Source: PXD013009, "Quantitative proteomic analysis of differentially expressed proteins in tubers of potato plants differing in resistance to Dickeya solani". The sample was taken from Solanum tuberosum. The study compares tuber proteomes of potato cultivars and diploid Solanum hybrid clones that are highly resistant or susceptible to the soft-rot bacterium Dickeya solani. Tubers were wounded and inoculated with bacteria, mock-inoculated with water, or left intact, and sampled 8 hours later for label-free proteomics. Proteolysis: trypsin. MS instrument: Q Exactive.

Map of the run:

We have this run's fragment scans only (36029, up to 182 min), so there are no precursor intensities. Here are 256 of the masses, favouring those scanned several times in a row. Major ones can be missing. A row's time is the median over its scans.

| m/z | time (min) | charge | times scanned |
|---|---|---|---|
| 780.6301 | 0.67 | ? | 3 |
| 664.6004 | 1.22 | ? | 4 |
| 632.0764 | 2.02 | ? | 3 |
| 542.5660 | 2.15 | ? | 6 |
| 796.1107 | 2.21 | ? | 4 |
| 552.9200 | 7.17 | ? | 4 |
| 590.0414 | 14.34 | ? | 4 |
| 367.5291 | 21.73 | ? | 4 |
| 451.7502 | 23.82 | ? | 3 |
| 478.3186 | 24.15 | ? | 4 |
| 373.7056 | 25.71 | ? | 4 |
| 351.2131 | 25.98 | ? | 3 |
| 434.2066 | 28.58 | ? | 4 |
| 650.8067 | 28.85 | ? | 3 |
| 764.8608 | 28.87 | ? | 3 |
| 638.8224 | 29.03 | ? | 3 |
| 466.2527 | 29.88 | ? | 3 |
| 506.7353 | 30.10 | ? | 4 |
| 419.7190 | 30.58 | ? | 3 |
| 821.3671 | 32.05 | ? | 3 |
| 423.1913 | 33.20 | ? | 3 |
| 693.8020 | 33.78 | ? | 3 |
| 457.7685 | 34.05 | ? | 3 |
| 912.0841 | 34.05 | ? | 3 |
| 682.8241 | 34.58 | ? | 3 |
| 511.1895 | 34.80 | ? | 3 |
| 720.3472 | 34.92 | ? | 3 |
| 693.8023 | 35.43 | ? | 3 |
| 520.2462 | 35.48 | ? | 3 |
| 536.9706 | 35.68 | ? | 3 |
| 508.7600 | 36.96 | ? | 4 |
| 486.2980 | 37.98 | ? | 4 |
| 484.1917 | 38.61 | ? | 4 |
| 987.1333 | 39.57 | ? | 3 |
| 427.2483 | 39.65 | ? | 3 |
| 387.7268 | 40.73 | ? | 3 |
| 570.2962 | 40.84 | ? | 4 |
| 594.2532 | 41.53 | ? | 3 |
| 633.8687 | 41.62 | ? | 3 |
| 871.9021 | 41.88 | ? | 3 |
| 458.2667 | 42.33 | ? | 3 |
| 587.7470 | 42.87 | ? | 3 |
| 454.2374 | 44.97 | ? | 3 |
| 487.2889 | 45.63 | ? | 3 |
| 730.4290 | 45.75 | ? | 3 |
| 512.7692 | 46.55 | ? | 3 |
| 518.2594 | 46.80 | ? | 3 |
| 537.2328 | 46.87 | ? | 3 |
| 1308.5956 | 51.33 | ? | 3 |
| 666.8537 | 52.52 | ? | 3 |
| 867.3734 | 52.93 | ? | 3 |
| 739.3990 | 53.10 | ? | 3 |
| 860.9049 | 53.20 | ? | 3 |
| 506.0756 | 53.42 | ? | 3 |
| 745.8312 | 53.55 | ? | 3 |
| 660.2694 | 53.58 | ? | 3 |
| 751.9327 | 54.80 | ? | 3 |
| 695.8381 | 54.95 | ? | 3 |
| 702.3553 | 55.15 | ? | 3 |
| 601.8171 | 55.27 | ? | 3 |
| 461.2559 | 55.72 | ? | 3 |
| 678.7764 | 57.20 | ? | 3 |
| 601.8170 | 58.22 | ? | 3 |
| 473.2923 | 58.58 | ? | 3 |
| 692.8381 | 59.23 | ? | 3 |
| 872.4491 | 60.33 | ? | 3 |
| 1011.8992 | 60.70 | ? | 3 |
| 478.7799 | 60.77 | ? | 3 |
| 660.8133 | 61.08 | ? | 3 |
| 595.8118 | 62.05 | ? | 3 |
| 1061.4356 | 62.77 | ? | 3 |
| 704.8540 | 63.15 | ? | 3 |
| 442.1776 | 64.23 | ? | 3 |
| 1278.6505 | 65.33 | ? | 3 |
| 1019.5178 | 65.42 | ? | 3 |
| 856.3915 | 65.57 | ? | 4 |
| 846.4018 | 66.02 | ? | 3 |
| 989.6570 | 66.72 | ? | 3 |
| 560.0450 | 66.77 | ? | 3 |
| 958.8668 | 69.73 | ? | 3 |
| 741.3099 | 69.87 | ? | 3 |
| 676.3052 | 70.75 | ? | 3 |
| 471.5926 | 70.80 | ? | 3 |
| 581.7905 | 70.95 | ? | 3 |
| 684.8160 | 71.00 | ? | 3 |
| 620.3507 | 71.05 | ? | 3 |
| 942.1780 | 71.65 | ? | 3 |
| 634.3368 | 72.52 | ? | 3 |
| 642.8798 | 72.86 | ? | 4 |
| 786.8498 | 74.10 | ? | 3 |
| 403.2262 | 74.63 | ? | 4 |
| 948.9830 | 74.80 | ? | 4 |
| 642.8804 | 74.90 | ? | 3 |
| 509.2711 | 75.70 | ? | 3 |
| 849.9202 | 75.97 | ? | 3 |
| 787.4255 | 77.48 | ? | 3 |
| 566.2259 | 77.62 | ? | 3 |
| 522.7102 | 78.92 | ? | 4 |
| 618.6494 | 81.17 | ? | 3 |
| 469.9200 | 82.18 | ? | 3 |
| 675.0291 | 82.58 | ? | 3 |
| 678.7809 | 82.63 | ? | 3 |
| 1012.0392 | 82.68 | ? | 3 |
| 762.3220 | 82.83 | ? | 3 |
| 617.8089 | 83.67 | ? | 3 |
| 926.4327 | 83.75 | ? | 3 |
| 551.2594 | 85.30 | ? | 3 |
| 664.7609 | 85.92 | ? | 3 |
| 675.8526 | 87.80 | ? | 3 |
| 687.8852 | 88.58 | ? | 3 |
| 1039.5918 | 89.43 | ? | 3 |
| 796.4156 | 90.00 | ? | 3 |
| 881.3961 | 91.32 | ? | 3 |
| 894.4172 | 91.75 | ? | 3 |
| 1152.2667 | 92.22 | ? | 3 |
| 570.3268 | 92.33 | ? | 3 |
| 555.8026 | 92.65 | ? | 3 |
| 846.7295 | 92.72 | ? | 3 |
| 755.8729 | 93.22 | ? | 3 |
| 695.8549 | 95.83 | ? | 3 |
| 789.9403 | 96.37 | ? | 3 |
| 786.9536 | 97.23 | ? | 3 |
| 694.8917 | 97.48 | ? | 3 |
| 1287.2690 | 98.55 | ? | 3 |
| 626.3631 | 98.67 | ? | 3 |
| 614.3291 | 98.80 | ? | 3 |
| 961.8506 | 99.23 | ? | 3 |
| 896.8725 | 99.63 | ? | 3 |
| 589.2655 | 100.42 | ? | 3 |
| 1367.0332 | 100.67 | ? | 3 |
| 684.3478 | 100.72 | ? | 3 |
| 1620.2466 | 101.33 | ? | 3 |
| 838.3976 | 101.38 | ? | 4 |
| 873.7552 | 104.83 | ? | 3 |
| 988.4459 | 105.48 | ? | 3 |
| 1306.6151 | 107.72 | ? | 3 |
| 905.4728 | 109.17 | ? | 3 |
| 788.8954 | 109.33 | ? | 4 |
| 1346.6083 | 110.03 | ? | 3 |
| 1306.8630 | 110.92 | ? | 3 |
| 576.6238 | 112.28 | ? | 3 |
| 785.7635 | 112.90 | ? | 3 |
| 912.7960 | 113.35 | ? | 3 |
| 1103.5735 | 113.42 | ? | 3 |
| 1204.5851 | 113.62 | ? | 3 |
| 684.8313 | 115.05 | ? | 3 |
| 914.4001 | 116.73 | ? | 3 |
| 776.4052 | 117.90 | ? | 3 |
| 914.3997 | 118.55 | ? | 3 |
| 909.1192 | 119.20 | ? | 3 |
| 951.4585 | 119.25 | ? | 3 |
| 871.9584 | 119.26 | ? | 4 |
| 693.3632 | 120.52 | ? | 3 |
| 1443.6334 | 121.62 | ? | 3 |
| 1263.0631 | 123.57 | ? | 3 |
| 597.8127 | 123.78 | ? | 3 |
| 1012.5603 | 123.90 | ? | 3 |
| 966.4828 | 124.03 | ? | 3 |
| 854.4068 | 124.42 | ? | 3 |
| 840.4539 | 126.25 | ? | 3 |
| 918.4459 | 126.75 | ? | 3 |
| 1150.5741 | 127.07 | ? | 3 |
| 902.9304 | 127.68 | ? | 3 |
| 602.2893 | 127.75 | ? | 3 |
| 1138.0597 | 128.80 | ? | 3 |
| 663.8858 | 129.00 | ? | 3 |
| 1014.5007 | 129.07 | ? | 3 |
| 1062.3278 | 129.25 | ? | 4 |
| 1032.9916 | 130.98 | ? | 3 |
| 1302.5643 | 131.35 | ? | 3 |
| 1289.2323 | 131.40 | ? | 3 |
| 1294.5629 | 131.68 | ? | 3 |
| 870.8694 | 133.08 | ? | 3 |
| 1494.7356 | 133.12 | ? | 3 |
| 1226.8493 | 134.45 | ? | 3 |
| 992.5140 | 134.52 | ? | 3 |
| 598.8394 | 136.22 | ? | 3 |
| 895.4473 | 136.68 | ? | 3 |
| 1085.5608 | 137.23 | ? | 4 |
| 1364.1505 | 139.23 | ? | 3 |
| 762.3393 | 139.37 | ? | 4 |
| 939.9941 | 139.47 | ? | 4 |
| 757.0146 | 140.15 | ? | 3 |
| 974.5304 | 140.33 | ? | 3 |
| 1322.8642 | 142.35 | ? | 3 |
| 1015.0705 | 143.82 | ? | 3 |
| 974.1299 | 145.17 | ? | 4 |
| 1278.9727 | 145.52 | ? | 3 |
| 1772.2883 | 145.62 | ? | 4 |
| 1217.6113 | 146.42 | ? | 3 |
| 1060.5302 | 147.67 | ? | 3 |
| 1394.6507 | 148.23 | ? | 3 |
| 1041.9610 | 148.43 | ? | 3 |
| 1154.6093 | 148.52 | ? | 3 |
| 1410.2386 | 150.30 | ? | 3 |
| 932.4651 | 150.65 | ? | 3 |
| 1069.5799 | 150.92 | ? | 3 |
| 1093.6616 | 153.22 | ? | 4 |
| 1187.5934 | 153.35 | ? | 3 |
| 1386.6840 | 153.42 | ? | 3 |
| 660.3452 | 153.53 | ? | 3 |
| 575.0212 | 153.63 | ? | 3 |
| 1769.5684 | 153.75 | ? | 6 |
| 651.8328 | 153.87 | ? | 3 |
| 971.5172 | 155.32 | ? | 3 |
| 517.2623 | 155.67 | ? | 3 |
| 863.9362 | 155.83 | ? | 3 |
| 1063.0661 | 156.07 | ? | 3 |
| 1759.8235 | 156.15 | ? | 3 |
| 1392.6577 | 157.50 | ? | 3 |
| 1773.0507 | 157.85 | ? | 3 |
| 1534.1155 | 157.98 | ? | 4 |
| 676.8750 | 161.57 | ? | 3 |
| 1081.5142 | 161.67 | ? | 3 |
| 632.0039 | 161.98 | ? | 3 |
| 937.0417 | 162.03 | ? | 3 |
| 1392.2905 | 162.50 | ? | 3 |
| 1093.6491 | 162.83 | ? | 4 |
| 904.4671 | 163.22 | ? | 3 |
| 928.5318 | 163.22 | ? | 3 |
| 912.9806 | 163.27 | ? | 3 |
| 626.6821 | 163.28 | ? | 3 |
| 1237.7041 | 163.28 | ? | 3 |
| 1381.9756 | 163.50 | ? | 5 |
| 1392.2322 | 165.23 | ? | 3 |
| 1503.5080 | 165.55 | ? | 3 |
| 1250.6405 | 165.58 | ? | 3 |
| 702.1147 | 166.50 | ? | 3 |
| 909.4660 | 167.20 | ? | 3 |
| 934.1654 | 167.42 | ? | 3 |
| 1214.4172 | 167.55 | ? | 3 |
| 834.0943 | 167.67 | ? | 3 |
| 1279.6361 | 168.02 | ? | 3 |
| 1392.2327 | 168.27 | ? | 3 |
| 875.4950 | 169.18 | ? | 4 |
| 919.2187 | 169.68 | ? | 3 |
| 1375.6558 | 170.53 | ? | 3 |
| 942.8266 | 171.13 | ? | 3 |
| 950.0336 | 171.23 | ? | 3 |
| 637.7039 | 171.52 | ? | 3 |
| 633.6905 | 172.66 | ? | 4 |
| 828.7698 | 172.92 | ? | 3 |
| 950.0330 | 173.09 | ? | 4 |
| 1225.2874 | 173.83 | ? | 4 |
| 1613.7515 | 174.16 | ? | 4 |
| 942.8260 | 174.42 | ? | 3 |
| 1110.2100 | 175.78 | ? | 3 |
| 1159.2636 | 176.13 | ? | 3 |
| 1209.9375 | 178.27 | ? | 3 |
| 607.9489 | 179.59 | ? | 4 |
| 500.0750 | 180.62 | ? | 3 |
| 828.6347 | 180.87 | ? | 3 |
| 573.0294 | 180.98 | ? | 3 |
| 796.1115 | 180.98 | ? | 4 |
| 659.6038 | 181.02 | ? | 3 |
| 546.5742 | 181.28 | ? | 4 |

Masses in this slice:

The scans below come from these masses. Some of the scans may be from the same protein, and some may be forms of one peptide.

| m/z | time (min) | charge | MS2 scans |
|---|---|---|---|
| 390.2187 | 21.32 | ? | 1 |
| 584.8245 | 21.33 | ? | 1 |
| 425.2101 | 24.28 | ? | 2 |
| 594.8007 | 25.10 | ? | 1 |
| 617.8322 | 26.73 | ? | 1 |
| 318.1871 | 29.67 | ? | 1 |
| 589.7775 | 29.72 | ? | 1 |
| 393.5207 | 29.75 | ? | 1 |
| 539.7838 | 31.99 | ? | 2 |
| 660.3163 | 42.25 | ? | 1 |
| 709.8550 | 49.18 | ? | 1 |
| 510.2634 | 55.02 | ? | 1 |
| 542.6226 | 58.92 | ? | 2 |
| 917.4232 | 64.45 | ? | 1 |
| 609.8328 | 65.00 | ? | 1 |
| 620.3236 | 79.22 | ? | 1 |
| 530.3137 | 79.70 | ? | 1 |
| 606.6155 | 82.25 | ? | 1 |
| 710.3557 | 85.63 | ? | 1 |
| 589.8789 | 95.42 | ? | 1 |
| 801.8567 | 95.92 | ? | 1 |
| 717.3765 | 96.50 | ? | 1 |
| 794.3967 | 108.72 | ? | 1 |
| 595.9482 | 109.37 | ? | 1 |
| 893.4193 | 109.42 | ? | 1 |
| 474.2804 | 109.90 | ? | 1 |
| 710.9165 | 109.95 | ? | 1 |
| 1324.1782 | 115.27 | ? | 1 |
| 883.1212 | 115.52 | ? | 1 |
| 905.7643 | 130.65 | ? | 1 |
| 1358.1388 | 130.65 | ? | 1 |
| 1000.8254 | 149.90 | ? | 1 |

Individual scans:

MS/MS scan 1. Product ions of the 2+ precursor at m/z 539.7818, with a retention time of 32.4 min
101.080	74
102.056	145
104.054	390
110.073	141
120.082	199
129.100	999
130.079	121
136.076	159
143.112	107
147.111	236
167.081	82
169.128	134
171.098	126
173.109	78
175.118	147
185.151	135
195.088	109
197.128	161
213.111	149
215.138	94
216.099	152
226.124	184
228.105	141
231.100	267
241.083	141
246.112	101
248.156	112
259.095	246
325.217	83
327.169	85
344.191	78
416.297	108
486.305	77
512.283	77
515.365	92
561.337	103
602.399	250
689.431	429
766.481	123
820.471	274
Ions assigned:
m/z 689.431: y6
m/z 104.054: imm. M
m/z 820.471: y7
m/z 231.100: a2
m/z 602.399: y5
m/z 259.095: b2
m/z 147.111: y1
m/z 102.056: a1
m/z 241.083: b2-H2O
m/z 416.297: y3
m/z 515.365: y4
Call: EEMSSVLRK
Posterior probability: 99%
Other contenders: nothing close
Source protein: 60S ribosomal protein L36 (KY290_002282, A0ABQ7WRR0)

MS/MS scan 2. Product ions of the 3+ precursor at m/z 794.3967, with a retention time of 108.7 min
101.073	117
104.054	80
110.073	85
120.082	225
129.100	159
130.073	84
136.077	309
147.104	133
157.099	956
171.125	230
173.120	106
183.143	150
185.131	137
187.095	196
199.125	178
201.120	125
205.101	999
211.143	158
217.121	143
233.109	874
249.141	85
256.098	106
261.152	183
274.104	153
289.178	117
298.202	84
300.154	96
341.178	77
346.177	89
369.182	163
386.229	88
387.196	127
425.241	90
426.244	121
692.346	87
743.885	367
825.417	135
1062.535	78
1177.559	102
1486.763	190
Ions assigned:
m/z 205.101: a2
m/z 743.885: y13 2+
m/z 136.077: imm. Y
m/z 1486.763: y13
m/z 274.104: int GES
m/z 825.417: y14 2+
m/z 201.120: y2-NH3
m/z 426.244: y4
m/z 1177.559: y10
m/z 300.154: int LGE
m/z 425.241: int PLVD
m/z 346.177: b3
m/z 692.346: y6
m/z 110.073: imm. H
m/z 104.054: imm. M
m/z 1062.535: y9
Call: TMLGESLYPLVDQLEHEHAAK
Posterior probability: 90%
Other contenders: nothing close
Source protein: Polyadenylate-binding protein (KY290_009949, A0ABQ7VWD9)

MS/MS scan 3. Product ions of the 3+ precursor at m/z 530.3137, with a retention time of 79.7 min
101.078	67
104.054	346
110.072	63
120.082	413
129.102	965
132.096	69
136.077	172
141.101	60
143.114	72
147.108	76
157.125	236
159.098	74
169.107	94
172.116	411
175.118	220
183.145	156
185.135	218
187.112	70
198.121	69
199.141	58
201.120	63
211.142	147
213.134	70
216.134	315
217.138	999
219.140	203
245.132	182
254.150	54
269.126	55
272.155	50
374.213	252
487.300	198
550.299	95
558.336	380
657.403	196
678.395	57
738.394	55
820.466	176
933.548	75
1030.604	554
Ions assigned:
m/z 217.138: a2
m/z 1030.604: y9
m/z 558.336: y5
m/z 104.054: imm. M
m/z 216.134: int SK
m/z 374.213: y3
m/z 175.118: y1
m/z 487.300: y4
m/z 657.403: y6
m/z 245.132: b2
m/z 820.466: y7
m/z 136.077: imm. Y
m/z 211.142: int PL
m/z 933.548: y8
Call: MIVSKPLYVALAQR
Posterior probability: 99%
Other contenders: nothing close
Source protein: Polyadenylate-binding protein (KY290_009949, A0ABQ7VWD9)

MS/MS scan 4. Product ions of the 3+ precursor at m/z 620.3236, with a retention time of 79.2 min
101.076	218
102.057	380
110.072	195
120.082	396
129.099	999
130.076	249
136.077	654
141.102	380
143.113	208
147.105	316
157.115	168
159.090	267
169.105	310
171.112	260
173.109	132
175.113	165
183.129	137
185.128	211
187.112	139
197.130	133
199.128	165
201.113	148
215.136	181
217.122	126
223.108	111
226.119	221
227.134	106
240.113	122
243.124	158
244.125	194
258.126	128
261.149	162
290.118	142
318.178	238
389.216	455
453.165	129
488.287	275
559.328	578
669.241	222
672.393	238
Ions assigned:
m/z 559.328: y6
m/z 389.216: y4
m/z 120.082: imm. F
m/z 102.057: imm. E
m/z 141.102: a2
m/z 488.287: y5
m/z 318.178: y3
m/z 672.393: y7
m/z 244.125: y2-NH3
Call: APFDKELEEQIAVAGNK
Posterior probability: 90%
Other contenders: nothing close
Source protein: Nucleic acid binding protein (KY290_030138, A0ABQ7UPQ4)

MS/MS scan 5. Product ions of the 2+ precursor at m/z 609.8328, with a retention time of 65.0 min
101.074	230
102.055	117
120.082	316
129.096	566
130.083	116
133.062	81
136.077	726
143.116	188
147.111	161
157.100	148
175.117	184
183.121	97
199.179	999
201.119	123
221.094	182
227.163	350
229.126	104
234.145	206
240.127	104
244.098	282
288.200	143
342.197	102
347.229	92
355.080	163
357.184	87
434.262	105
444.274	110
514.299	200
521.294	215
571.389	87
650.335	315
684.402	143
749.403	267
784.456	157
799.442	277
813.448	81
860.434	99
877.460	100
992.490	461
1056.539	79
Ions assigned:
m/z 199.179: a2
m/z 992.490: y9
m/z 650.335: y6
m/z 749.403: y7
m/z 521.294: y5
m/z 234.145: y2
m/z 147.111: y1
m/z 102.055: imm. E
m/z 434.262: y4
m/z 877.460: y8
m/z 860.434: y8-NH3
m/z 347.229: y3
Call: LLDQVESSLSK
Posterior probability: 99%
Other contenders: nothing close
Source protein: Nucleic acid binding protein (KY290_030138, A0ABQ7UPQ4)

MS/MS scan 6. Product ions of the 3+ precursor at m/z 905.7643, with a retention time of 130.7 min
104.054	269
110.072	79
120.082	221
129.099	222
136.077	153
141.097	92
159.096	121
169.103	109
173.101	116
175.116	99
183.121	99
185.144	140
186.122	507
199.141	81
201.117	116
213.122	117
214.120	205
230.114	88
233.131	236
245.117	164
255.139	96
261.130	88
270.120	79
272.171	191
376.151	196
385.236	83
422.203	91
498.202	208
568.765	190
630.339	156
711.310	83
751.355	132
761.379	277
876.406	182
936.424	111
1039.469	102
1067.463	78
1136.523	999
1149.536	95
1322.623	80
Ions assigned:
m/z 1136.523: y10
m/z 186.122: a2
m/z 761.379: y7
m/z 104.054: imm. M
m/z 498.202: int PDGPM
m/z 214.120: b2
m/z 376.151: int PYD
m/z 272.171: y2
m/z 568.765: y10 2+
m/z 876.406: y8
m/z 630.339: y6
m/z 136.077: imm. Y
m/z 1039.469: y9
m/z 175.116: y1
m/z 1149.536: b13
m/z 711.310: b7
m/z 1322.623: y12
Call: NVPDGPMPGVAGGMLSVPYDMGGMLPR
Posterior probability: 90%
Other contenders: nothing close
Source protein: Polyadenylate-binding protein (KY290_009949, A0ABQ7VWD9)

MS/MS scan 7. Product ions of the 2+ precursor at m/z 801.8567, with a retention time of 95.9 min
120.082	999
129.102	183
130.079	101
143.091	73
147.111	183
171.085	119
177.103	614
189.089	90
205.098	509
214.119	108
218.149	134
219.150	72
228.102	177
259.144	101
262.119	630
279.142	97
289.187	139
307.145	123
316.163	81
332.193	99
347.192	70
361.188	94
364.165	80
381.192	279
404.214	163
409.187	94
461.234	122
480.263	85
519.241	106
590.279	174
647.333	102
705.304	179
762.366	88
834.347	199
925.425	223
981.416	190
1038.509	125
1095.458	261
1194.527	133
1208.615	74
Ions assigned:
m/z 120.082: imm. F
m/z 262.119: b3
m/z 177.103: a2
m/z 205.098: b2
m/z 381.192: a4
m/z 1095.458: y10
m/z 834.347: y8
m/z 981.416: y9
m/z 129.102: y1-H2O
m/z 147.111: y1
m/z 705.304: y7
m/z 590.279: y6
m/z 404.214: y4
m/z 289.187: y3
m/z 218.149: y2
m/z 1194.527: y11
m/z 214.119: int VN
m/z 519.241: y5
m/z 361.188: int FVN
m/z 409.187: b4
Call: GFGFVNFEDADDAAK
Posterior probability: 99%
Other contenders: nothing close
Source protein: Polyadenylate-binding protein (KY290_009949, A0ABQ7VWD9)
Probable second peptide in the scan: STGFGLIYDSVENAK/2 at m/z 800.90, with b2 189.089, y3 332.193, y4 461.234, y6 647.333, y7 762.366, y8 925.425, y9 1038.509, y11 1208.615

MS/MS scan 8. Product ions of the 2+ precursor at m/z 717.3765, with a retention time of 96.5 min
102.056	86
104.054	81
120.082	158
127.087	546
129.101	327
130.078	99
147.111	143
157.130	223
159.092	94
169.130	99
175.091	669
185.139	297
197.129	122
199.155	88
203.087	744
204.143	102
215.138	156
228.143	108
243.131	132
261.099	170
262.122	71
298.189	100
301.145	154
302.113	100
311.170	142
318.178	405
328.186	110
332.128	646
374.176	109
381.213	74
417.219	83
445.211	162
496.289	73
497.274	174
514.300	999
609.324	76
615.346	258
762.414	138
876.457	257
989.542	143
Ions assigned:
m/z 514.300: y5
m/z 203.087: b2
m/z 175.091: a2
m/z 332.128: b3
m/z 318.178: y3
m/z 129.101: y1-H2O
m/z 615.346: y6
m/z 876.457: y8
m/z 497.274: y5-NH3
m/z 445.211: b4
m/z 120.082: imm. F
m/z 989.542: y9
m/z 147.111: y1
m/z 311.170: int PVN
m/z 762.414: y7
m/z 197.129: int PV
m/z 374.176: int MEL
m/z 102.056: imm. E
m/z 417.219: a4
m/z 104.054: imm. M
Call: AMELLNFTPVNGK
Posterior probability: 99%
Other contenders: nothing close
Source protein: Polyadenylate-binding protein (KY290_009949, A0ABQ7VWD9)

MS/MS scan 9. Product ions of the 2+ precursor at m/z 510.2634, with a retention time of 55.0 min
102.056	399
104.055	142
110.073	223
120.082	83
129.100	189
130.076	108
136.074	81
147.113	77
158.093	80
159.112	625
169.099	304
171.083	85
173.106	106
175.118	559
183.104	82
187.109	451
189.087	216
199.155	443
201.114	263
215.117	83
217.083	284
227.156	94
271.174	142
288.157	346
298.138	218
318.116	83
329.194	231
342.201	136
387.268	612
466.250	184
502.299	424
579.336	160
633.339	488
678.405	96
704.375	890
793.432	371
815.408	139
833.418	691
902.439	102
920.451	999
Ions assigned:
m/z 920.451: y8
m/z 704.375: y6
m/z 833.418: y7
m/z 159.112: a2
m/z 387.268: y3
m/z 175.118: y1
m/z 633.339: y5
m/z 187.109: b2
m/z 502.299: y4
m/z 102.056: imm. E
m/z 288.157: a3
m/z 169.099: b2-H2O
m/z 217.083: int SE
m/z 298.138: b3-H2O
m/z 189.087: int SE-CO
m/z 104.055: imm. M
m/z 271.174: y2-NH3
m/z 815.408: y7-H2O
m/z 902.439: y8-H2O
m/z 158.093: y1-NH3
Call: VSEAMDVLR
Posterior probability: 99%
Other contenders: nothing close
Source protein: Polyadenylate-binding protein (KY290_009949, A0ABQ7VWD9)

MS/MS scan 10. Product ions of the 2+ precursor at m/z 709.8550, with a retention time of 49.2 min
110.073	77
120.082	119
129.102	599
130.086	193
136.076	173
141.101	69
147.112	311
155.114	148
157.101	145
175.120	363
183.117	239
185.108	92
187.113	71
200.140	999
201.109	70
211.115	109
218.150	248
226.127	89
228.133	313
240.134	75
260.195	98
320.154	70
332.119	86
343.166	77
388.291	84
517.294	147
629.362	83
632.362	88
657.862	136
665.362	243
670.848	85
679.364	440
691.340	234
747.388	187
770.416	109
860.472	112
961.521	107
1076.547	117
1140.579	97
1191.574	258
Ions assigned:
m/z 200.140: a2
m/z 129.102: y1-H2O
m/z 228.133: b2
m/z 147.112: y1
m/z 1191.574: y10
m/z 130.086: y1-NH3
m/z 747.388: y6
m/z 1076.547: y9
m/z 860.472: y7
m/z 961.521: y8
m/z 260.195: y2
m/z 632.362: y5
m/z 388.291: y3
Call: NLDDTIDDEKLK
Posterior probability: 99%
Other contenders: nothing close
Source protein: Polyadenylate-binding protein (KY290_009949, A0ABQ7VWD9)

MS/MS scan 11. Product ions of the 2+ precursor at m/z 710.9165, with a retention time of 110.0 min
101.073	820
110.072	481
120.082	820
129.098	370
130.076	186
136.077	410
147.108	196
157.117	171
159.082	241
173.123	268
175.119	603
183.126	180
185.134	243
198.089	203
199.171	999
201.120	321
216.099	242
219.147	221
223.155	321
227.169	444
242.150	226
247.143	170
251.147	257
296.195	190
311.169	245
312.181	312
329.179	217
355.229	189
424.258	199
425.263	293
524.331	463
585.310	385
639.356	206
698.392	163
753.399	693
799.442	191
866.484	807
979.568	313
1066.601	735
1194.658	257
Ions assigned:
m/z 866.484: y7
m/z 1066.601: y9
m/z 753.399: y6
m/z 175.119: y1
m/z 110.072: imm. H
m/z 524.331: y4
m/z 979.568: y8
m/z 312.181: y2
m/z 425.263: y3
m/z 1194.658: y10
m/z 639.356: y5
m/z 424.258: b4-H2O
Call: LLQSLLNDVLHR
Posterior probability: 99%
Other contenders: nothing close
Source protein: phosphoenolpyruvate carboxylase (KY290_020307, A0ABQ7UYD7)

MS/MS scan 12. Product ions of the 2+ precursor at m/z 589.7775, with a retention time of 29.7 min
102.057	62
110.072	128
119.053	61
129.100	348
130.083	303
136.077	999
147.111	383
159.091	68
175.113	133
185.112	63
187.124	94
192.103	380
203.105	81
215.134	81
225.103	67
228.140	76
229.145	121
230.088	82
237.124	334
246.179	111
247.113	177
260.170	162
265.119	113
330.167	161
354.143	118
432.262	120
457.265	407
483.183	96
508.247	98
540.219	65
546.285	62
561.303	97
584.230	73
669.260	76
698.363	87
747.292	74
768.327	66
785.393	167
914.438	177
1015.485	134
Ions assigned:
m/z 136.077: imm. Y
m/z 147.111: y1
m/z 237.124: a2
m/z 914.438: y7
m/z 785.393: y6
m/z 1015.485: y8
m/z 110.072: imm. H
m/z 432.262: y3
m/z 354.143: int ESH
m/z 265.119: b2
m/z 246.179: y2
m/z 508.247: y8 2+
m/z 561.303: y4
m/z 483.183: int ESHE
m/z 698.363: y5
m/z 747.292: b6
m/z 159.091: imm. W
m/z 540.219: int SHEW
Call: YTESHEWVK
Posterior probability: 99%
Other contenders: nothing close
Source protein: Glycine cleavage system H protein (KY290_014149, A0ABQ7VP19)

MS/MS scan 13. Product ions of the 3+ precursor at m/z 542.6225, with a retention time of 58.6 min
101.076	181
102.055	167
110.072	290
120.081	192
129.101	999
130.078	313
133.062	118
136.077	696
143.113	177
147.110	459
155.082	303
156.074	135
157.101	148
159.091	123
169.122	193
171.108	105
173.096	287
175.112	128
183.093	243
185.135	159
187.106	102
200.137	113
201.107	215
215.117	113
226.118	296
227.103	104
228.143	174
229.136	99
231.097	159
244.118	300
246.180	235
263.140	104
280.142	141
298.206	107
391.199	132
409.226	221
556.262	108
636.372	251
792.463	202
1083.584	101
Ions assigned:
m/z 129.101: y1-H2O
m/z 136.077: imm. Y
m/z 636.372: y5
m/z 246.180: y2
m/z 792.463: y7
m/z 102.055: a1
m/z 391.199: int NLY
m/z 263.140: b5-H2O 2+
m/z 1083.584: y9
Call: EAVDKYQGVNLYVK
Posterior probability: 90%
Other contenders: nothing close
Source protein: Polyadenylate-binding protein (KY290_009949, A0ABQ7VWD9)

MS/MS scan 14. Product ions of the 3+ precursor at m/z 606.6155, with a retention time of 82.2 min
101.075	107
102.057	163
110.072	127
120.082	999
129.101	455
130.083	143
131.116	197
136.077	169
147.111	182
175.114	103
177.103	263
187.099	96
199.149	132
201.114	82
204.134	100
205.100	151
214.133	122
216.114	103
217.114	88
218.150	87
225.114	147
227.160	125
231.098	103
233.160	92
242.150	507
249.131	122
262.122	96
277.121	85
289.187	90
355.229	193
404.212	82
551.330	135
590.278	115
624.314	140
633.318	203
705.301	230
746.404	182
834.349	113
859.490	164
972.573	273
Compared with scan 7, the neutral mass is about 215.13 Da heavier. Recurring here: scan 7's y1, y2, y3, y4, y6, y7 and y8. Moved by the same mass: scan 7's b4 to 624.314 (b6 here).
Ions assigned:
m/z 120.082: imm. F
m/z 129.101: y1-H2O
m/z 705.301: y7
m/z 147.111: y1
m/z 102.057: imm. E
m/z 624.314: b6
m/z 590.278: y6
m/z 834.349: y8
m/z 289.187: y3
m/z 218.150: y2
m/z 404.212: y4
Call: SKGFGFVNFEDADDAAK
Posterior probability: 99%
Other contenders: nothing close
Source protein: Polyadenylate-binding protein (KY290_009949, A0ABQ7VWD9)

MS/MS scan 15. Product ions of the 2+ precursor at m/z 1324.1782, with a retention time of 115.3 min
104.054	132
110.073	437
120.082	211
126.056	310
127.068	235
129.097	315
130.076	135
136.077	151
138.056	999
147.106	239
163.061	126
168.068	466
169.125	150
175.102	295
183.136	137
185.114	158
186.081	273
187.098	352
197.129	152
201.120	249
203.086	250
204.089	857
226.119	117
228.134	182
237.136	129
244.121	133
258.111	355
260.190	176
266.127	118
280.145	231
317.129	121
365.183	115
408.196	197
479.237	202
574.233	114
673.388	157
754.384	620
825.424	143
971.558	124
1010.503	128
Ions assigned:
m/z 754.384: y6
m/z 258.111: b3
m/z 825.424: y7
m/z 104.054: imm. M
m/z 1010.503: y9
m/z 574.233: b6
Call: DAAMGQPVPISTLATALANAPPEQQR
Posterior probability: 60%
Other contenders: nothing close
Source protein: Polyadenylate-binding protein (KY290_009949, A0ABQ7VWD9), if the peptide is right

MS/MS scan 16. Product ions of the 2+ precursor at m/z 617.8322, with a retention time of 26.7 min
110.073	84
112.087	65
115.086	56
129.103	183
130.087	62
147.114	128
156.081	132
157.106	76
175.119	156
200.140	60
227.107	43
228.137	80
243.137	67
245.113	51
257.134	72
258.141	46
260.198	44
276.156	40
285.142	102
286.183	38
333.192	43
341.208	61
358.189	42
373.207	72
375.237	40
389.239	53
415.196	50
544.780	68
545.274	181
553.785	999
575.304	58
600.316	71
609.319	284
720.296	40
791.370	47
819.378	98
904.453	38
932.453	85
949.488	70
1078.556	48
Ions assigned:
m/z 609.319: prec-NH3 2+
m/z 129.103: y1-H2O
m/z 147.114: y1
m/z 819.378: b7
m/z 932.453: b8
m/z 544.780: b9 2+
m/z 112.087: imm. R-NH3
m/z 130.087: y1-NH3
m/z 415.196: b3
m/z 1078.556: y9
m/z 791.370: a7
m/z 720.296: b6
m/z 904.453: a8
m/z 286.183: y2-NH3
Call: REEMSSVLRK
Posterior probability: 99%
Other contenders: nothing close
Source protein: 60S ribosomal protein L36 (KY290_002282, A0ABQ7WRR0)

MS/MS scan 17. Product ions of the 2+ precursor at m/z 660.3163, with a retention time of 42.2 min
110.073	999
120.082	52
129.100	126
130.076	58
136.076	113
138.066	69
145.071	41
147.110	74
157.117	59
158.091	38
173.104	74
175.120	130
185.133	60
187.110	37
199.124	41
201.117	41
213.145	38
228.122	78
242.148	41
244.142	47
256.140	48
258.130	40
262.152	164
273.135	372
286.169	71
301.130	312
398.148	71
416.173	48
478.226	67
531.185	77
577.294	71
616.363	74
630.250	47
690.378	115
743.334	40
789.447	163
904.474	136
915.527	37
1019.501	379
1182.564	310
Ions assigned:
m/z 110.073: imm. H
m/z 1019.501: y9
m/z 273.135: a2
m/z 301.130: b2
m/z 1182.564: y10
m/z 262.152: y2
m/z 789.447: y7
m/z 904.474: y8
m/z 175.120: y1
m/z 690.378: y6
m/z 136.076: imm. Y
m/z 531.185: b4
m/z 577.294: y5
m/z 398.148: b3-H2O
m/z 478.226: y4
m/z 630.250: b5
m/z 244.142: y2-H2O
m/z 743.334: b6
m/z 158.091: y1-NH3
Call: HYDDVLVSESR
Posterior probability: 99%
Other contenders: nothing close
Source protein: phosphoenolpyruvate carboxylase (KY290_020307, A0ABQ7UYD7)

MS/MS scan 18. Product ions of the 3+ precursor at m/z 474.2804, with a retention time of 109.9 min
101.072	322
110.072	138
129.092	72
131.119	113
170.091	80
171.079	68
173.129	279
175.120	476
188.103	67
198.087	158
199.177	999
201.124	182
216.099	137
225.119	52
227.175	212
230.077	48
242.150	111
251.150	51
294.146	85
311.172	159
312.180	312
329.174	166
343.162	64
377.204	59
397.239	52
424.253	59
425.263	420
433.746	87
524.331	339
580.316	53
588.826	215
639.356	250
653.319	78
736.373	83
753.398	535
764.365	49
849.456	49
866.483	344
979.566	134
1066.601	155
Same neutral mass as scan 11, in a different charge state and at about the same time. Shared peaks include that scan's y2, y3, y4, y5, y6, y7, y8 and y9.
Ions assigned:
m/z 753.398: y6
m/z 175.120: y1
m/z 425.263: y3
m/z 866.483: y7
m/z 524.331: y4
m/z 101.072: imm. Q
m/z 312.180: y2
m/z 173.129: int SL-CO
m/z 639.356: y5
m/z 588.826: y10-H2O 2+
m/z 227.175: b2
m/z 201.124: int SL
m/z 198.087: int QS-H2O
m/z 1066.601: y9
m/z 110.072: imm. H
m/z 216.099: int QS
m/z 979.566: y8
m/z 242.150: int LQ
m/z 433.746: y7 2+
m/z 736.373: y6-NH3
m/z 188.103: int QS-CO
m/z 343.162: int LND
m/z 424.253: b4-H2O
m/z 377.204: y6 2+
m/z 251.150: int LH
m/z 849.456: y7-NH3
m/z 230.077: int ND
Call: LLQSLLNDVLHR
Posterior probability: 99%
Other contenders: nothing close
Source protein: phosphoenolpyruvate carboxylase (KY290_020307, A0ABQ7UYD7)

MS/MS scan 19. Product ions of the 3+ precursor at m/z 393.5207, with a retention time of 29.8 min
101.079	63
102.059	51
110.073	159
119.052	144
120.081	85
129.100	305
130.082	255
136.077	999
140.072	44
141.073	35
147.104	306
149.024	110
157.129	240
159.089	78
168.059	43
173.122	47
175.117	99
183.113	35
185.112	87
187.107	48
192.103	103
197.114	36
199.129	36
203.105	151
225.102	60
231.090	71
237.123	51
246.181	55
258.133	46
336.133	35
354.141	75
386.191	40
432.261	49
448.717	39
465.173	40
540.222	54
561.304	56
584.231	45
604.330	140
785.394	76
The same neutral mass as scan 12, in a different charge state and at about the same time. The peaks in common include that scan's y2, y3, y4 and y6.
Ions assigned:
m/z 136.077: imm. Y
m/z 110.073: imm. H
m/z 159.089: imm. W
m/z 785.394: y6
m/z 354.141: int ESH
m/z 561.304: y4
m/z 246.181: y2
m/z 540.222: int SHEW
m/z 237.123: a2
m/z 432.261: y3
m/z 448.717: y7-H2O 2+
Call: YTESHEWVK
Posterior probability: 99%
Other contenders: nothing close
Source protein: Glycine cleavage system H protein (KY290_014149, A0ABQ7VP19)

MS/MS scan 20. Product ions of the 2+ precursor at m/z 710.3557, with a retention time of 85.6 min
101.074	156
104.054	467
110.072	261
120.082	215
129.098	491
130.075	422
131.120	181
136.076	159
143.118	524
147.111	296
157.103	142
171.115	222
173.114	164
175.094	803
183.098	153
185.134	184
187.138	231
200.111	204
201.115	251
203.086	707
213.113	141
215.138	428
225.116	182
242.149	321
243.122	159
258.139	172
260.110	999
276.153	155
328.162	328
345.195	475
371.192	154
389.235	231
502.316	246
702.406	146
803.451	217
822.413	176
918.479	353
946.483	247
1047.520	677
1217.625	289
Ions assigned:
m/z 260.110: b3
m/z 203.086: b2
m/z 1047.520: y9
m/z 104.054: imm. M
m/z 918.479: y8
m/z 242.149: int AGI
m/z 147.111: y1
m/z 1217.625: y11
m/z 502.316: y4
m/z 389.235: y3
m/z 803.451: y7
m/z 276.153: y2
m/z 371.192: int AGIE
m/z 702.406: y6
Call: MAGIEDTAELLEK
Posterior probability: 99%
Other contenders: nothing close
Source protein: phosphoenolpyruvate carboxylase (KY290_020307, A0ABQ7UYD7)

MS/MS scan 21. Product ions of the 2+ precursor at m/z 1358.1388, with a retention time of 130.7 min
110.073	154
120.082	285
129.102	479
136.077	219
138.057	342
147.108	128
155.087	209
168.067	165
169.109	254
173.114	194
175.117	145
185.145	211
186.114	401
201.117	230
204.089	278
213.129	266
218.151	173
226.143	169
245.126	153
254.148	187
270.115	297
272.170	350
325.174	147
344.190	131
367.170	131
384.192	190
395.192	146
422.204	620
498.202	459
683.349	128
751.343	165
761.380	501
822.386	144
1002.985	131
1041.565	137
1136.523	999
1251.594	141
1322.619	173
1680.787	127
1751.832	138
The same neutral mass as scan 6, at another charge and at about the same time. Shared peaks include that scan's y1, y2, y7, y10 and y12.
Ions assigned:
m/z 1136.523: y10
m/z 761.380: y7
m/z 498.202: int PDGPM
m/z 272.170: y2
m/z 136.077: imm. Y
m/z 254.148: int PGV
m/z 1322.619: y12
m/z 175.117: y1
m/z 1251.594: y25 2+
m/z 1751.832: y17
m/z 1002.985: y20 2+
m/z 1680.787: y16
Call: NVPDGPMPGVAGGMLSVPYDMGGMLPR
Posterior probability: 90%
Other contenders: nothing close
Source protein: Polyadenylate-binding protein (KY290_009949, A0ABQ7VWD9)

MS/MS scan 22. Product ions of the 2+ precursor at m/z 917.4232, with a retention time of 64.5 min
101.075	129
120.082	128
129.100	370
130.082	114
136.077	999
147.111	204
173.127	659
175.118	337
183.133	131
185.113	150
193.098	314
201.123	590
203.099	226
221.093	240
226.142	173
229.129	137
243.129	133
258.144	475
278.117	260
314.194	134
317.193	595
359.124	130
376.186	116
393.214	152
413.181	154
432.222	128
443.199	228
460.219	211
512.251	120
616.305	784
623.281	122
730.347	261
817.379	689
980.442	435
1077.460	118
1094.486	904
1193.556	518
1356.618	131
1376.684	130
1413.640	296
Ions assigned:
m/z 136.077: imm. Y
m/z 1094.486: y10
m/z 616.305: y6
m/z 817.379: y8
m/z 173.127: a2
m/z 317.193: y3
m/z 201.123: b2
m/z 1193.556: y11
m/z 258.144: b3
m/z 980.442: y9
m/z 175.118: y1
m/z 193.098: int GY-CO
m/z 1413.640: y13
m/z 730.347: y7
m/z 221.093: int GY
m/z 460.219: b5-H2O
m/z 229.129: y2-NH3
m/z 1356.618: y12
m/z 432.222: y4
m/z 623.281: b6-H2O
m/z 1077.460: y10-NH3
Call: SLGYGYVNYSNPSDAAR
Posterior probability: 99%
Other contenders: nothing close
Source protein: Polyadenylate-binding protein (KY290_009949, A0ABQ7VWD9)

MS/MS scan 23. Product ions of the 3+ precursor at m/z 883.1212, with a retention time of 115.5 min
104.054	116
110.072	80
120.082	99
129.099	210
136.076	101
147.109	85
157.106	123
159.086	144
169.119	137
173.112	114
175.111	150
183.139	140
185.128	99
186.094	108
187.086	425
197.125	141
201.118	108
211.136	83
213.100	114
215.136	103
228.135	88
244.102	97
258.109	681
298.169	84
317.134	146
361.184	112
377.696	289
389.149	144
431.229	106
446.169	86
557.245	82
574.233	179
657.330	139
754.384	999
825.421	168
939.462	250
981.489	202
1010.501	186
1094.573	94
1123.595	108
Ions assigned:
m/z 754.384: y6
m/z 258.109: b3
m/z 377.696: y6 2+
m/z 939.462: y8
m/z 1010.501: y9
m/z 574.233: b6
m/z 825.421: y7
m/z 389.149: b4
m/z 657.330: y5
m/z 104.054: imm. M
m/z 1123.595: y10
m/z 185.128: int LA
m/z 446.169: b5
Call: DAAMGQPVPISTLATALANAPPEQQR
Posterior probability: 90%
Other contenders: nothing close
Source protein: Polyadenylate-binding protein (KY290_009949, A0ABQ7VWD9)

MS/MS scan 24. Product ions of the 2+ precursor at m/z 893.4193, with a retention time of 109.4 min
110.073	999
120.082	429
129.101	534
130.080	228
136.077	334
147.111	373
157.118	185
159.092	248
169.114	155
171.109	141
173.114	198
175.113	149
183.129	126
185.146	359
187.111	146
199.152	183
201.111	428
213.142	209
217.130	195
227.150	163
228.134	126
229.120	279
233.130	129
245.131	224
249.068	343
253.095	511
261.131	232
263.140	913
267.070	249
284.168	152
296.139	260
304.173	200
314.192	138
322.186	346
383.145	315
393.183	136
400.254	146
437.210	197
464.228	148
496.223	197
Ions assigned:
m/z 110.073: imm. H
m/z 129.101: y1-H2O
m/z 120.082: imm. F
m/z 147.111: y1
m/z 322.186: b3
m/z 383.145: y3
m/z 304.173: b3-H2O
m/z 437.210: b4
m/z 496.223: y4
m/z 464.228: y8 2+
Call: ALHDTFSSFGNILSC(mmts)K
Posterior probability: 90%
Other contenders: nothing close
Source protein: Polyadenylate-binding protein (KY290_009949, A0ABQ7VWD9)

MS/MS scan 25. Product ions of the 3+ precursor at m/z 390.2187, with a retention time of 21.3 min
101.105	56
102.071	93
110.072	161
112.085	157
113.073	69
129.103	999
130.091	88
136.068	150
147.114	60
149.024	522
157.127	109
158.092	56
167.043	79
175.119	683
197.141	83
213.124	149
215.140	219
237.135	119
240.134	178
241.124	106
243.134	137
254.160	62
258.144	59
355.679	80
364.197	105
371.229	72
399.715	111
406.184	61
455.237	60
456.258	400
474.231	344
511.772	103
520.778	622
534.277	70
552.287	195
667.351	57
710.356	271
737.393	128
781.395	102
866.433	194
Ions assigned:
m/z 175.119: y1
m/z 520.778: y9 2+
m/z 456.258: y8 2+
m/z 474.231: y4
m/z 710.356: y6-NH3
m/z 215.140: int EL-CO
m/z 240.134: b2-H2O
m/z 213.124: b4-NH3 2+
m/z 243.134: int EL
m/z 399.715: y7 2+
m/z 364.197: y6 2+
m/z 511.772: y9-H2O 2+
m/z 781.395: y7-NH3
m/z 355.679: y6-NH3 2+
m/z 371.229: b3
m/z 254.160: int PR
m/z 258.144: b2
m/z 158.092: y1-NH3
Call: KELAPRPSDR
Posterior probability: 99%
Other contenders: nothing close
Source protein: 60S ribosomal protein L36 (KY290_002282, A0ABQ7WRR0)

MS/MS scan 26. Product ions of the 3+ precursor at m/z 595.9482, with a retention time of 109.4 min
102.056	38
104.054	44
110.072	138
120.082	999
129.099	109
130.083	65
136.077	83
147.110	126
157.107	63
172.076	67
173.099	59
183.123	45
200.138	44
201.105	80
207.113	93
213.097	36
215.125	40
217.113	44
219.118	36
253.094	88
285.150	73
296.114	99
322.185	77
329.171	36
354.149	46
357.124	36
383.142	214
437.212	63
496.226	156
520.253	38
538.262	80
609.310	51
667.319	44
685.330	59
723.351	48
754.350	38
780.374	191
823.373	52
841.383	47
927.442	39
Same neutral mass as scan 24, in a different charge state and at about the same time. Recurring here: that scan's b3, b4, y3 and y4.
Ions assigned:
m/z 120.082: imm. F
m/z 383.142: y3
m/z 780.374: y7
m/z 496.226: y4
m/z 110.072: imm. H
m/z 253.094: int HD
m/z 538.262: b5
m/z 322.185: b3
m/z 437.212: b4
m/z 685.330: b6
m/z 609.310: y5
m/z 723.351: y6
m/z 841.383: b8-H2O
m/z 667.319: b6-H2O
m/z 927.442: y8
m/z 520.253: b5-H2O
m/z 754.350: b7-H2O
Call: ALHDTFSSFGNILSC(mmts)K
Posterior probability: 99%
Other contenders: nothing close
Source protein: Polyadenylate-binding protein (KY290_009949, A0ABQ7VWD9)

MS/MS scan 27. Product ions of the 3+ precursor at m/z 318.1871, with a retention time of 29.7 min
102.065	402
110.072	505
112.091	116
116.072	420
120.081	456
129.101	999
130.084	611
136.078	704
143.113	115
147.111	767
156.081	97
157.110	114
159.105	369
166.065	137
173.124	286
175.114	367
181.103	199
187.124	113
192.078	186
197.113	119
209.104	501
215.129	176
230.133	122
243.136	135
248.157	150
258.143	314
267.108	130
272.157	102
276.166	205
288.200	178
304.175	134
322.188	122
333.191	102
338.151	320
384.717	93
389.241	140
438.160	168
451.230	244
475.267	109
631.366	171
Ions assigned:
m/z 129.101: y1-H2O
m/z 147.111: y1
m/z 110.072: imm. H
m/z 258.143: y2-H2O
m/z 451.230: b4
m/z 631.366: y5
m/z 389.241: y3
m/z 304.175: b3-H2O
m/z 322.188: b3
m/z 384.717: y6 2+
Call: LAHEILEK
Posterior probability: 99%
Other contenders: nothing close
Source protein: phosphoenolpyruvate carboxylase (KY290_020307, A0ABQ7UYD7)

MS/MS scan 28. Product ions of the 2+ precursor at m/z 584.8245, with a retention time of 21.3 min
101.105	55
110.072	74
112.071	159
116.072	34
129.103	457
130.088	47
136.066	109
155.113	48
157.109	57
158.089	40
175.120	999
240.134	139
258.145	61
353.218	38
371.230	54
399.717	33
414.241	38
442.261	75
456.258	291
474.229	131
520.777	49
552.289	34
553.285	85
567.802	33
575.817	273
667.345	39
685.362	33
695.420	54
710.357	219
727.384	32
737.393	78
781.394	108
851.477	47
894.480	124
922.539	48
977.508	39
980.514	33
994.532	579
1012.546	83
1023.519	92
The same neutral mass as scan 25, in a different charge state and at about the same time. The peaks in common include scan 25's b2, b3, y1, y4, y7 2+, y8 2+ and y9 2+.
Ions assigned:
m/z 175.120: y1
m/z 994.532: b9
m/z 456.258: y8 2+
m/z 575.817: prec-H2O 2+
m/z 710.357: y6-NH3
m/z 240.134: b2-H2O
m/z 474.229: y4
m/z 894.480: y8-NH3
m/z 781.394: y7-NH3
m/z 1023.519: y9-NH3
m/z 442.261: b4
m/z 258.145: b2
m/z 157.109: y1-H2O
m/z 695.420: b6
m/z 371.230: b3
m/z 520.777: y9 2+
m/z 158.089: y1-NH3
m/z 977.508: b9-NH3
m/z 353.218: b3-H2O
m/z 399.717: y7 2+
m/z 727.384: y6
Call: KELAPRPSDR
Posterior probability: 99%
Other contenders: nothing close
Source protein: 60S ribosomal protein L36 (KY290_002282, A0ABQ7WRR0)

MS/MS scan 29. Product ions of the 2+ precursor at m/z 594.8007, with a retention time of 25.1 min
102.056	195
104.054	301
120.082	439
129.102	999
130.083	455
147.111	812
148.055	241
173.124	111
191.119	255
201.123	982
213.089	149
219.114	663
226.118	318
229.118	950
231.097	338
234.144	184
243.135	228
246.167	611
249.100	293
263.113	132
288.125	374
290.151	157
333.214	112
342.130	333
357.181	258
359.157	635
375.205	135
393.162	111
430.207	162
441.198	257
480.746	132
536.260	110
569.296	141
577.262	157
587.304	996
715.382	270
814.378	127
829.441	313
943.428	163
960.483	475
Ions assigned:
m/z 129.102: y1-H2O
m/z 587.304: y5
m/z 201.123: a2
m/z 229.118: b2
m/z 147.111: y1
m/z 960.483: y8
m/z 342.130: int PDE
m/z 829.441: y7
m/z 104.054: imm. M
m/z 441.198: int PDEV
m/z 102.056: imm. E
m/z 943.428: b8
m/z 569.296: y5-H2O
m/z 480.746: y8 2+
m/z 814.378: b7
m/z 536.260: y9-H2O 2+
Call: VEMNKPDEVK
Posterior probability: 99%
Other contenders: nothing close
Source protein: Glycine cleavage system H protein (KY290_014149, A0ABQ7VP19)

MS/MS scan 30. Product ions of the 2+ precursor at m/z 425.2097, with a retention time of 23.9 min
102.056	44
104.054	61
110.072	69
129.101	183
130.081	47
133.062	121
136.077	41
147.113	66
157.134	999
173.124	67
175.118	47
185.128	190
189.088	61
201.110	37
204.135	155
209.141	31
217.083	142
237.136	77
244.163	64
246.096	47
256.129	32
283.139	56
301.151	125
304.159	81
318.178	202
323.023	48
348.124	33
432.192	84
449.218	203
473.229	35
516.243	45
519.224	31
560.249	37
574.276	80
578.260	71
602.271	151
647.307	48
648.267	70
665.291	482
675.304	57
Ions assigned:
m/z 157.134: a2
m/z 665.291: y6
m/z 449.218: y4
m/z 318.178: y3
m/z 185.128: b2
m/z 129.101: y1-H2O
m/z 204.135: y2
m/z 217.083: int SE
m/z 301.151: y3-NH3
m/z 432.192: y4-NH3
m/z 578.260: y5
m/z 648.267: y6-NH3
m/z 147.113: y1
m/z 244.163: a3
m/z 104.054: imm. M
m/z 189.088: int SE-CO
m/z 102.056: imm. E
m/z 560.249: y5-H2O
m/z 348.124: int SEM
Call: ALSEMNGK
Posterior probability: 99%
Other contenders: nothing close
Source protein: Polyadenylate-binding protein (KY290_009949, A0ABQ7VWD9)

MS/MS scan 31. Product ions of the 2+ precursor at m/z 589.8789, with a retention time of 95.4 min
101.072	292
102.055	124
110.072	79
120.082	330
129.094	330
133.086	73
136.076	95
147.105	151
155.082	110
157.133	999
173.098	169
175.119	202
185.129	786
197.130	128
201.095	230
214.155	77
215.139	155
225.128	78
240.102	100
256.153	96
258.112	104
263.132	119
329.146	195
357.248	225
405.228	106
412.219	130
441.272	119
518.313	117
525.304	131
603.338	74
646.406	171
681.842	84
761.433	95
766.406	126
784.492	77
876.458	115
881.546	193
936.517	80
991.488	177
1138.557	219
Ions assigned:
m/z 157.133: a2
m/z 185.129: b2
m/z 357.248: y3
m/z 881.546: y9
m/z 525.304: int PGTGVI
m/z 412.219: int PGTGV
m/z 441.272: y9 2+
m/z 784.492: y8
Call: LALPGTGVIPLK
Posterior probability: 90%
Other contenders: nothing close
Source protein: phosphoenolpyruvate carboxylase (KY290_020307, A0ABQ7UYD7)
Probable second peptide in the scan: ALAEQLFDDDKLMVR/3 at m/z 588.64, with y1 175.119, y3 405.228, y4 518.313, y5 646.406, y6 761.433, y7 876.458, y8 991.488, y9 1138.557

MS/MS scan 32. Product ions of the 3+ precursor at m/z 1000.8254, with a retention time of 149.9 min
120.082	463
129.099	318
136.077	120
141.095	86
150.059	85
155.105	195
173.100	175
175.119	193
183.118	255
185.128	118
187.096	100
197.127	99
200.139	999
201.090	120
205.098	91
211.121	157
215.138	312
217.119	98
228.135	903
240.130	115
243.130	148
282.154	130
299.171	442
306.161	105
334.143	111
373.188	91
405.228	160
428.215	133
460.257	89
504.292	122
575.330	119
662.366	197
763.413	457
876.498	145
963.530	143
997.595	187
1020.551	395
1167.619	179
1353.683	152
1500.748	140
Ions assigned:
m/z 200.139: a2
m/z 228.135: b2
m/z 120.082: imm. F
m/z 763.413: y7
m/z 299.171: b3
m/z 1020.551: y10
m/z 215.138: int IT
m/z 662.366: y6
m/z 175.119: y1
m/z 1167.619: y11
m/z 405.228: y3
m/z 1353.683: y13
m/z 876.498: y8
m/z 963.530: y9
m/z 1500.748: y14
m/z 428.215: b4
m/z 504.292: y4
m/z 575.330: y5
m/z 185.128: int LA
m/z 334.143: int FGE
m/z 306.161: y2
m/z 197.127: int IT-H2O
m/z 205.098: int FG
Call: NLAESATDDELKNVFGEFGSITSAVVMR
Posterior probability: 99%
Other contenders: nothing close
Source protein: Polyadenylate-binding protein (KY290_009949, A0ABQ7VWD9)

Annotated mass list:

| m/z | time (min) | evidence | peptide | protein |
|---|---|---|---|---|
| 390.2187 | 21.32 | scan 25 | KELAPRPSDR | 60S ribosomal protein L36 (A0ABQ7WRR0) |
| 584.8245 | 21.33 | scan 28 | KELAPRPSDR | 60S ribosomal protein L36 (A0ABQ7WRR0) |
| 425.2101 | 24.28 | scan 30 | ALSEMNGK | Polyadenylate-binding protein (A0ABQ7VWD9) |
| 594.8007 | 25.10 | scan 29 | VEMNKPDEVK | Glycine cleavage system H protein (A0ABQ7VP19) |
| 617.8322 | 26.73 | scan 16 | REEMSSVLRK | 60S ribosomal protein L36 (A0ABQ7WRR0) |
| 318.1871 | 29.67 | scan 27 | LAHEILEK | phosphoenolpyruvate carboxylase (A0ABQ7UYD7) |
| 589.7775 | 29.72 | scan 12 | YTESHEWVK | Glycine cleavage system H protein (A0ABQ7VP19) |
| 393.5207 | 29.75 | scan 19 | YTESHEWVK | Glycine cleavage system H protein (A0ABQ7VP19) |
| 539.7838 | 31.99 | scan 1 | EEMSSVLRK | 60S ribosomal protein L36 (A0ABQ7WRR0) |
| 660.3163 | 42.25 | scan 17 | HYDDVLVSESR | phosphoenolpyruvate carboxylase (A0ABQ7UYD7) |
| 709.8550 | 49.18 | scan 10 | NLDDTIDDEKLK | Polyadenylate-binding protein (A0ABQ7VWD9) |
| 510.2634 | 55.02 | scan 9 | VSEAMDVLR | Polyadenylate-binding protein (A0ABQ7VWD9) |
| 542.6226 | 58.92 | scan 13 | EAVDKYQGVNLYVK | Polyadenylate-binding protein (A0ABQ7VWD9) |
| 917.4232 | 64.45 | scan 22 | SLGYGYVNYSNPSDAAR | Polyadenylate-binding protein (A0ABQ7VWD9) |
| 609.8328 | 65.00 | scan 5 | LLDQVESSLSK | Nucleic acid binding protein (A0ABQ7UPQ4) |
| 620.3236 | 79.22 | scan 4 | APFDKELEEQIAVAGNK | Nucleic acid binding protein (A0ABQ7UPQ4) |
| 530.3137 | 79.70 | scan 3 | MIVSKPLYVALAQR | Polyadenylate-binding protein (A0ABQ7VWD9) |
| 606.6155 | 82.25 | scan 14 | SKGFGFVNFEDADDAAK | Polyadenylate-binding protein (A0ABQ7VWD9) |
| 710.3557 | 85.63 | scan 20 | MAGIEDTAELLEK | phosphoenolpyruvate carboxylase (A0ABQ7UYD7) |
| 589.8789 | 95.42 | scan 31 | LALPGTGVIPLK | phosphoenolpyruvate carboxylase (A0ABQ7UYD7) |
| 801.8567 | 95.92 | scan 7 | GFGFVNFEDADDAAK | Polyadenylate-binding protein (A0ABQ7VWD9) |
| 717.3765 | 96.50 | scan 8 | AMELLNFTPVNGK | Polyadenylate-binding protein (A0ABQ7VWD9) |
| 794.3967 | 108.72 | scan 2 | TMLGESLYPLVDQLEHEHAAK | Polyadenylate-binding protein (A0ABQ7VWD9) |
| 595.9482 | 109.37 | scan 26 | ALHDTFSSFGNILSC(mmts)K | Polyadenylate-binding protein (A0ABQ7VWD9) |
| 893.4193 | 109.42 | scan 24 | ALHDTFSSFGNILSC(mmts)K | Polyadenylate-binding protein (A0ABQ7VWD9) |
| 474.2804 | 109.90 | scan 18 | LLQSLLNDVLHR | phosphoenolpyruvate carboxylase (A0ABQ7UYD7) |
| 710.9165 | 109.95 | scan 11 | LLQSLLNDVLHR | phosphoenolpyruvate carboxylase (A0ABQ7UYD7) |
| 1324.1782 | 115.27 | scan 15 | DAAMGQPVPISTLATALANAPPEQQR (uncertain) | Polyadenylate-binding protein (A0ABQ7VWD9), if the peptide is right |
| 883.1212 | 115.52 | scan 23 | DAAMGQPVPISTLATALANAPPEQQR | Polyadenylate-binding protein (A0ABQ7VWD9) |
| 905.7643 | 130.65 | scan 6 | NVPDGPMPGVAGGMLSVPYDMGGMLPR | Polyadenylate-binding protein (A0ABQ7VWD9) |
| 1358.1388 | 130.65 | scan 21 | NVPDGPMPGVAGGMLSVPYDMGGMLPR | Polyadenylate-binding protein (A0ABQ7VWD9) |
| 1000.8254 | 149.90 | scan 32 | NLAESATDDELKNVFGEFGSITSAVVMR | Polyadenylate-binding protein (A0ABQ7VWD9) |

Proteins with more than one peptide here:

- Scans 1, 16, 25 and 28: 3 peptides of 60S ribosomal protein L36 (KY290_002282, A0ABQ7WRR0). These scans cover residues 23-32 and 90-99 of its 110 residues.
- Scans 2, 3, 6, 7, 8, 9, 10, 13, 14, 21, 22, 23, 24, 26, 30 and 32: 14 peptides of Polyadenylate-binding protein (KY290_009949, A0ABQ7VWD9). These scans cover residues 85-114, 148-163, 230-257, 263-279, 319-344, 383-404, 533-606 and 633-641 of its 665 residues. Scan 15 may belong here too.
- Scans 4 and 5: 2 peptides of Nucleic acid binding protein (KY290_030138, A0ABQ7UPQ4). These scans cover residues 2-18 and 32-42 of its 943 residues.
- Scans 11, 17, 18, 20, 27 and 31: 5 peptides of phosphoenolpyruvate carboxylase (KY290_020307, A0ABQ7UYD7). These scans cover residues 23-34, 59-71, 318-325, 381-392 and 953-963 of its 1050 residues.
- Scans 12, 19 and 29: 2 peptides of Glycine cleavage system H protein (KY290_014149, A0ABQ7VP19). These scans cover residues 32-40 and 126-135 of its 154 residues.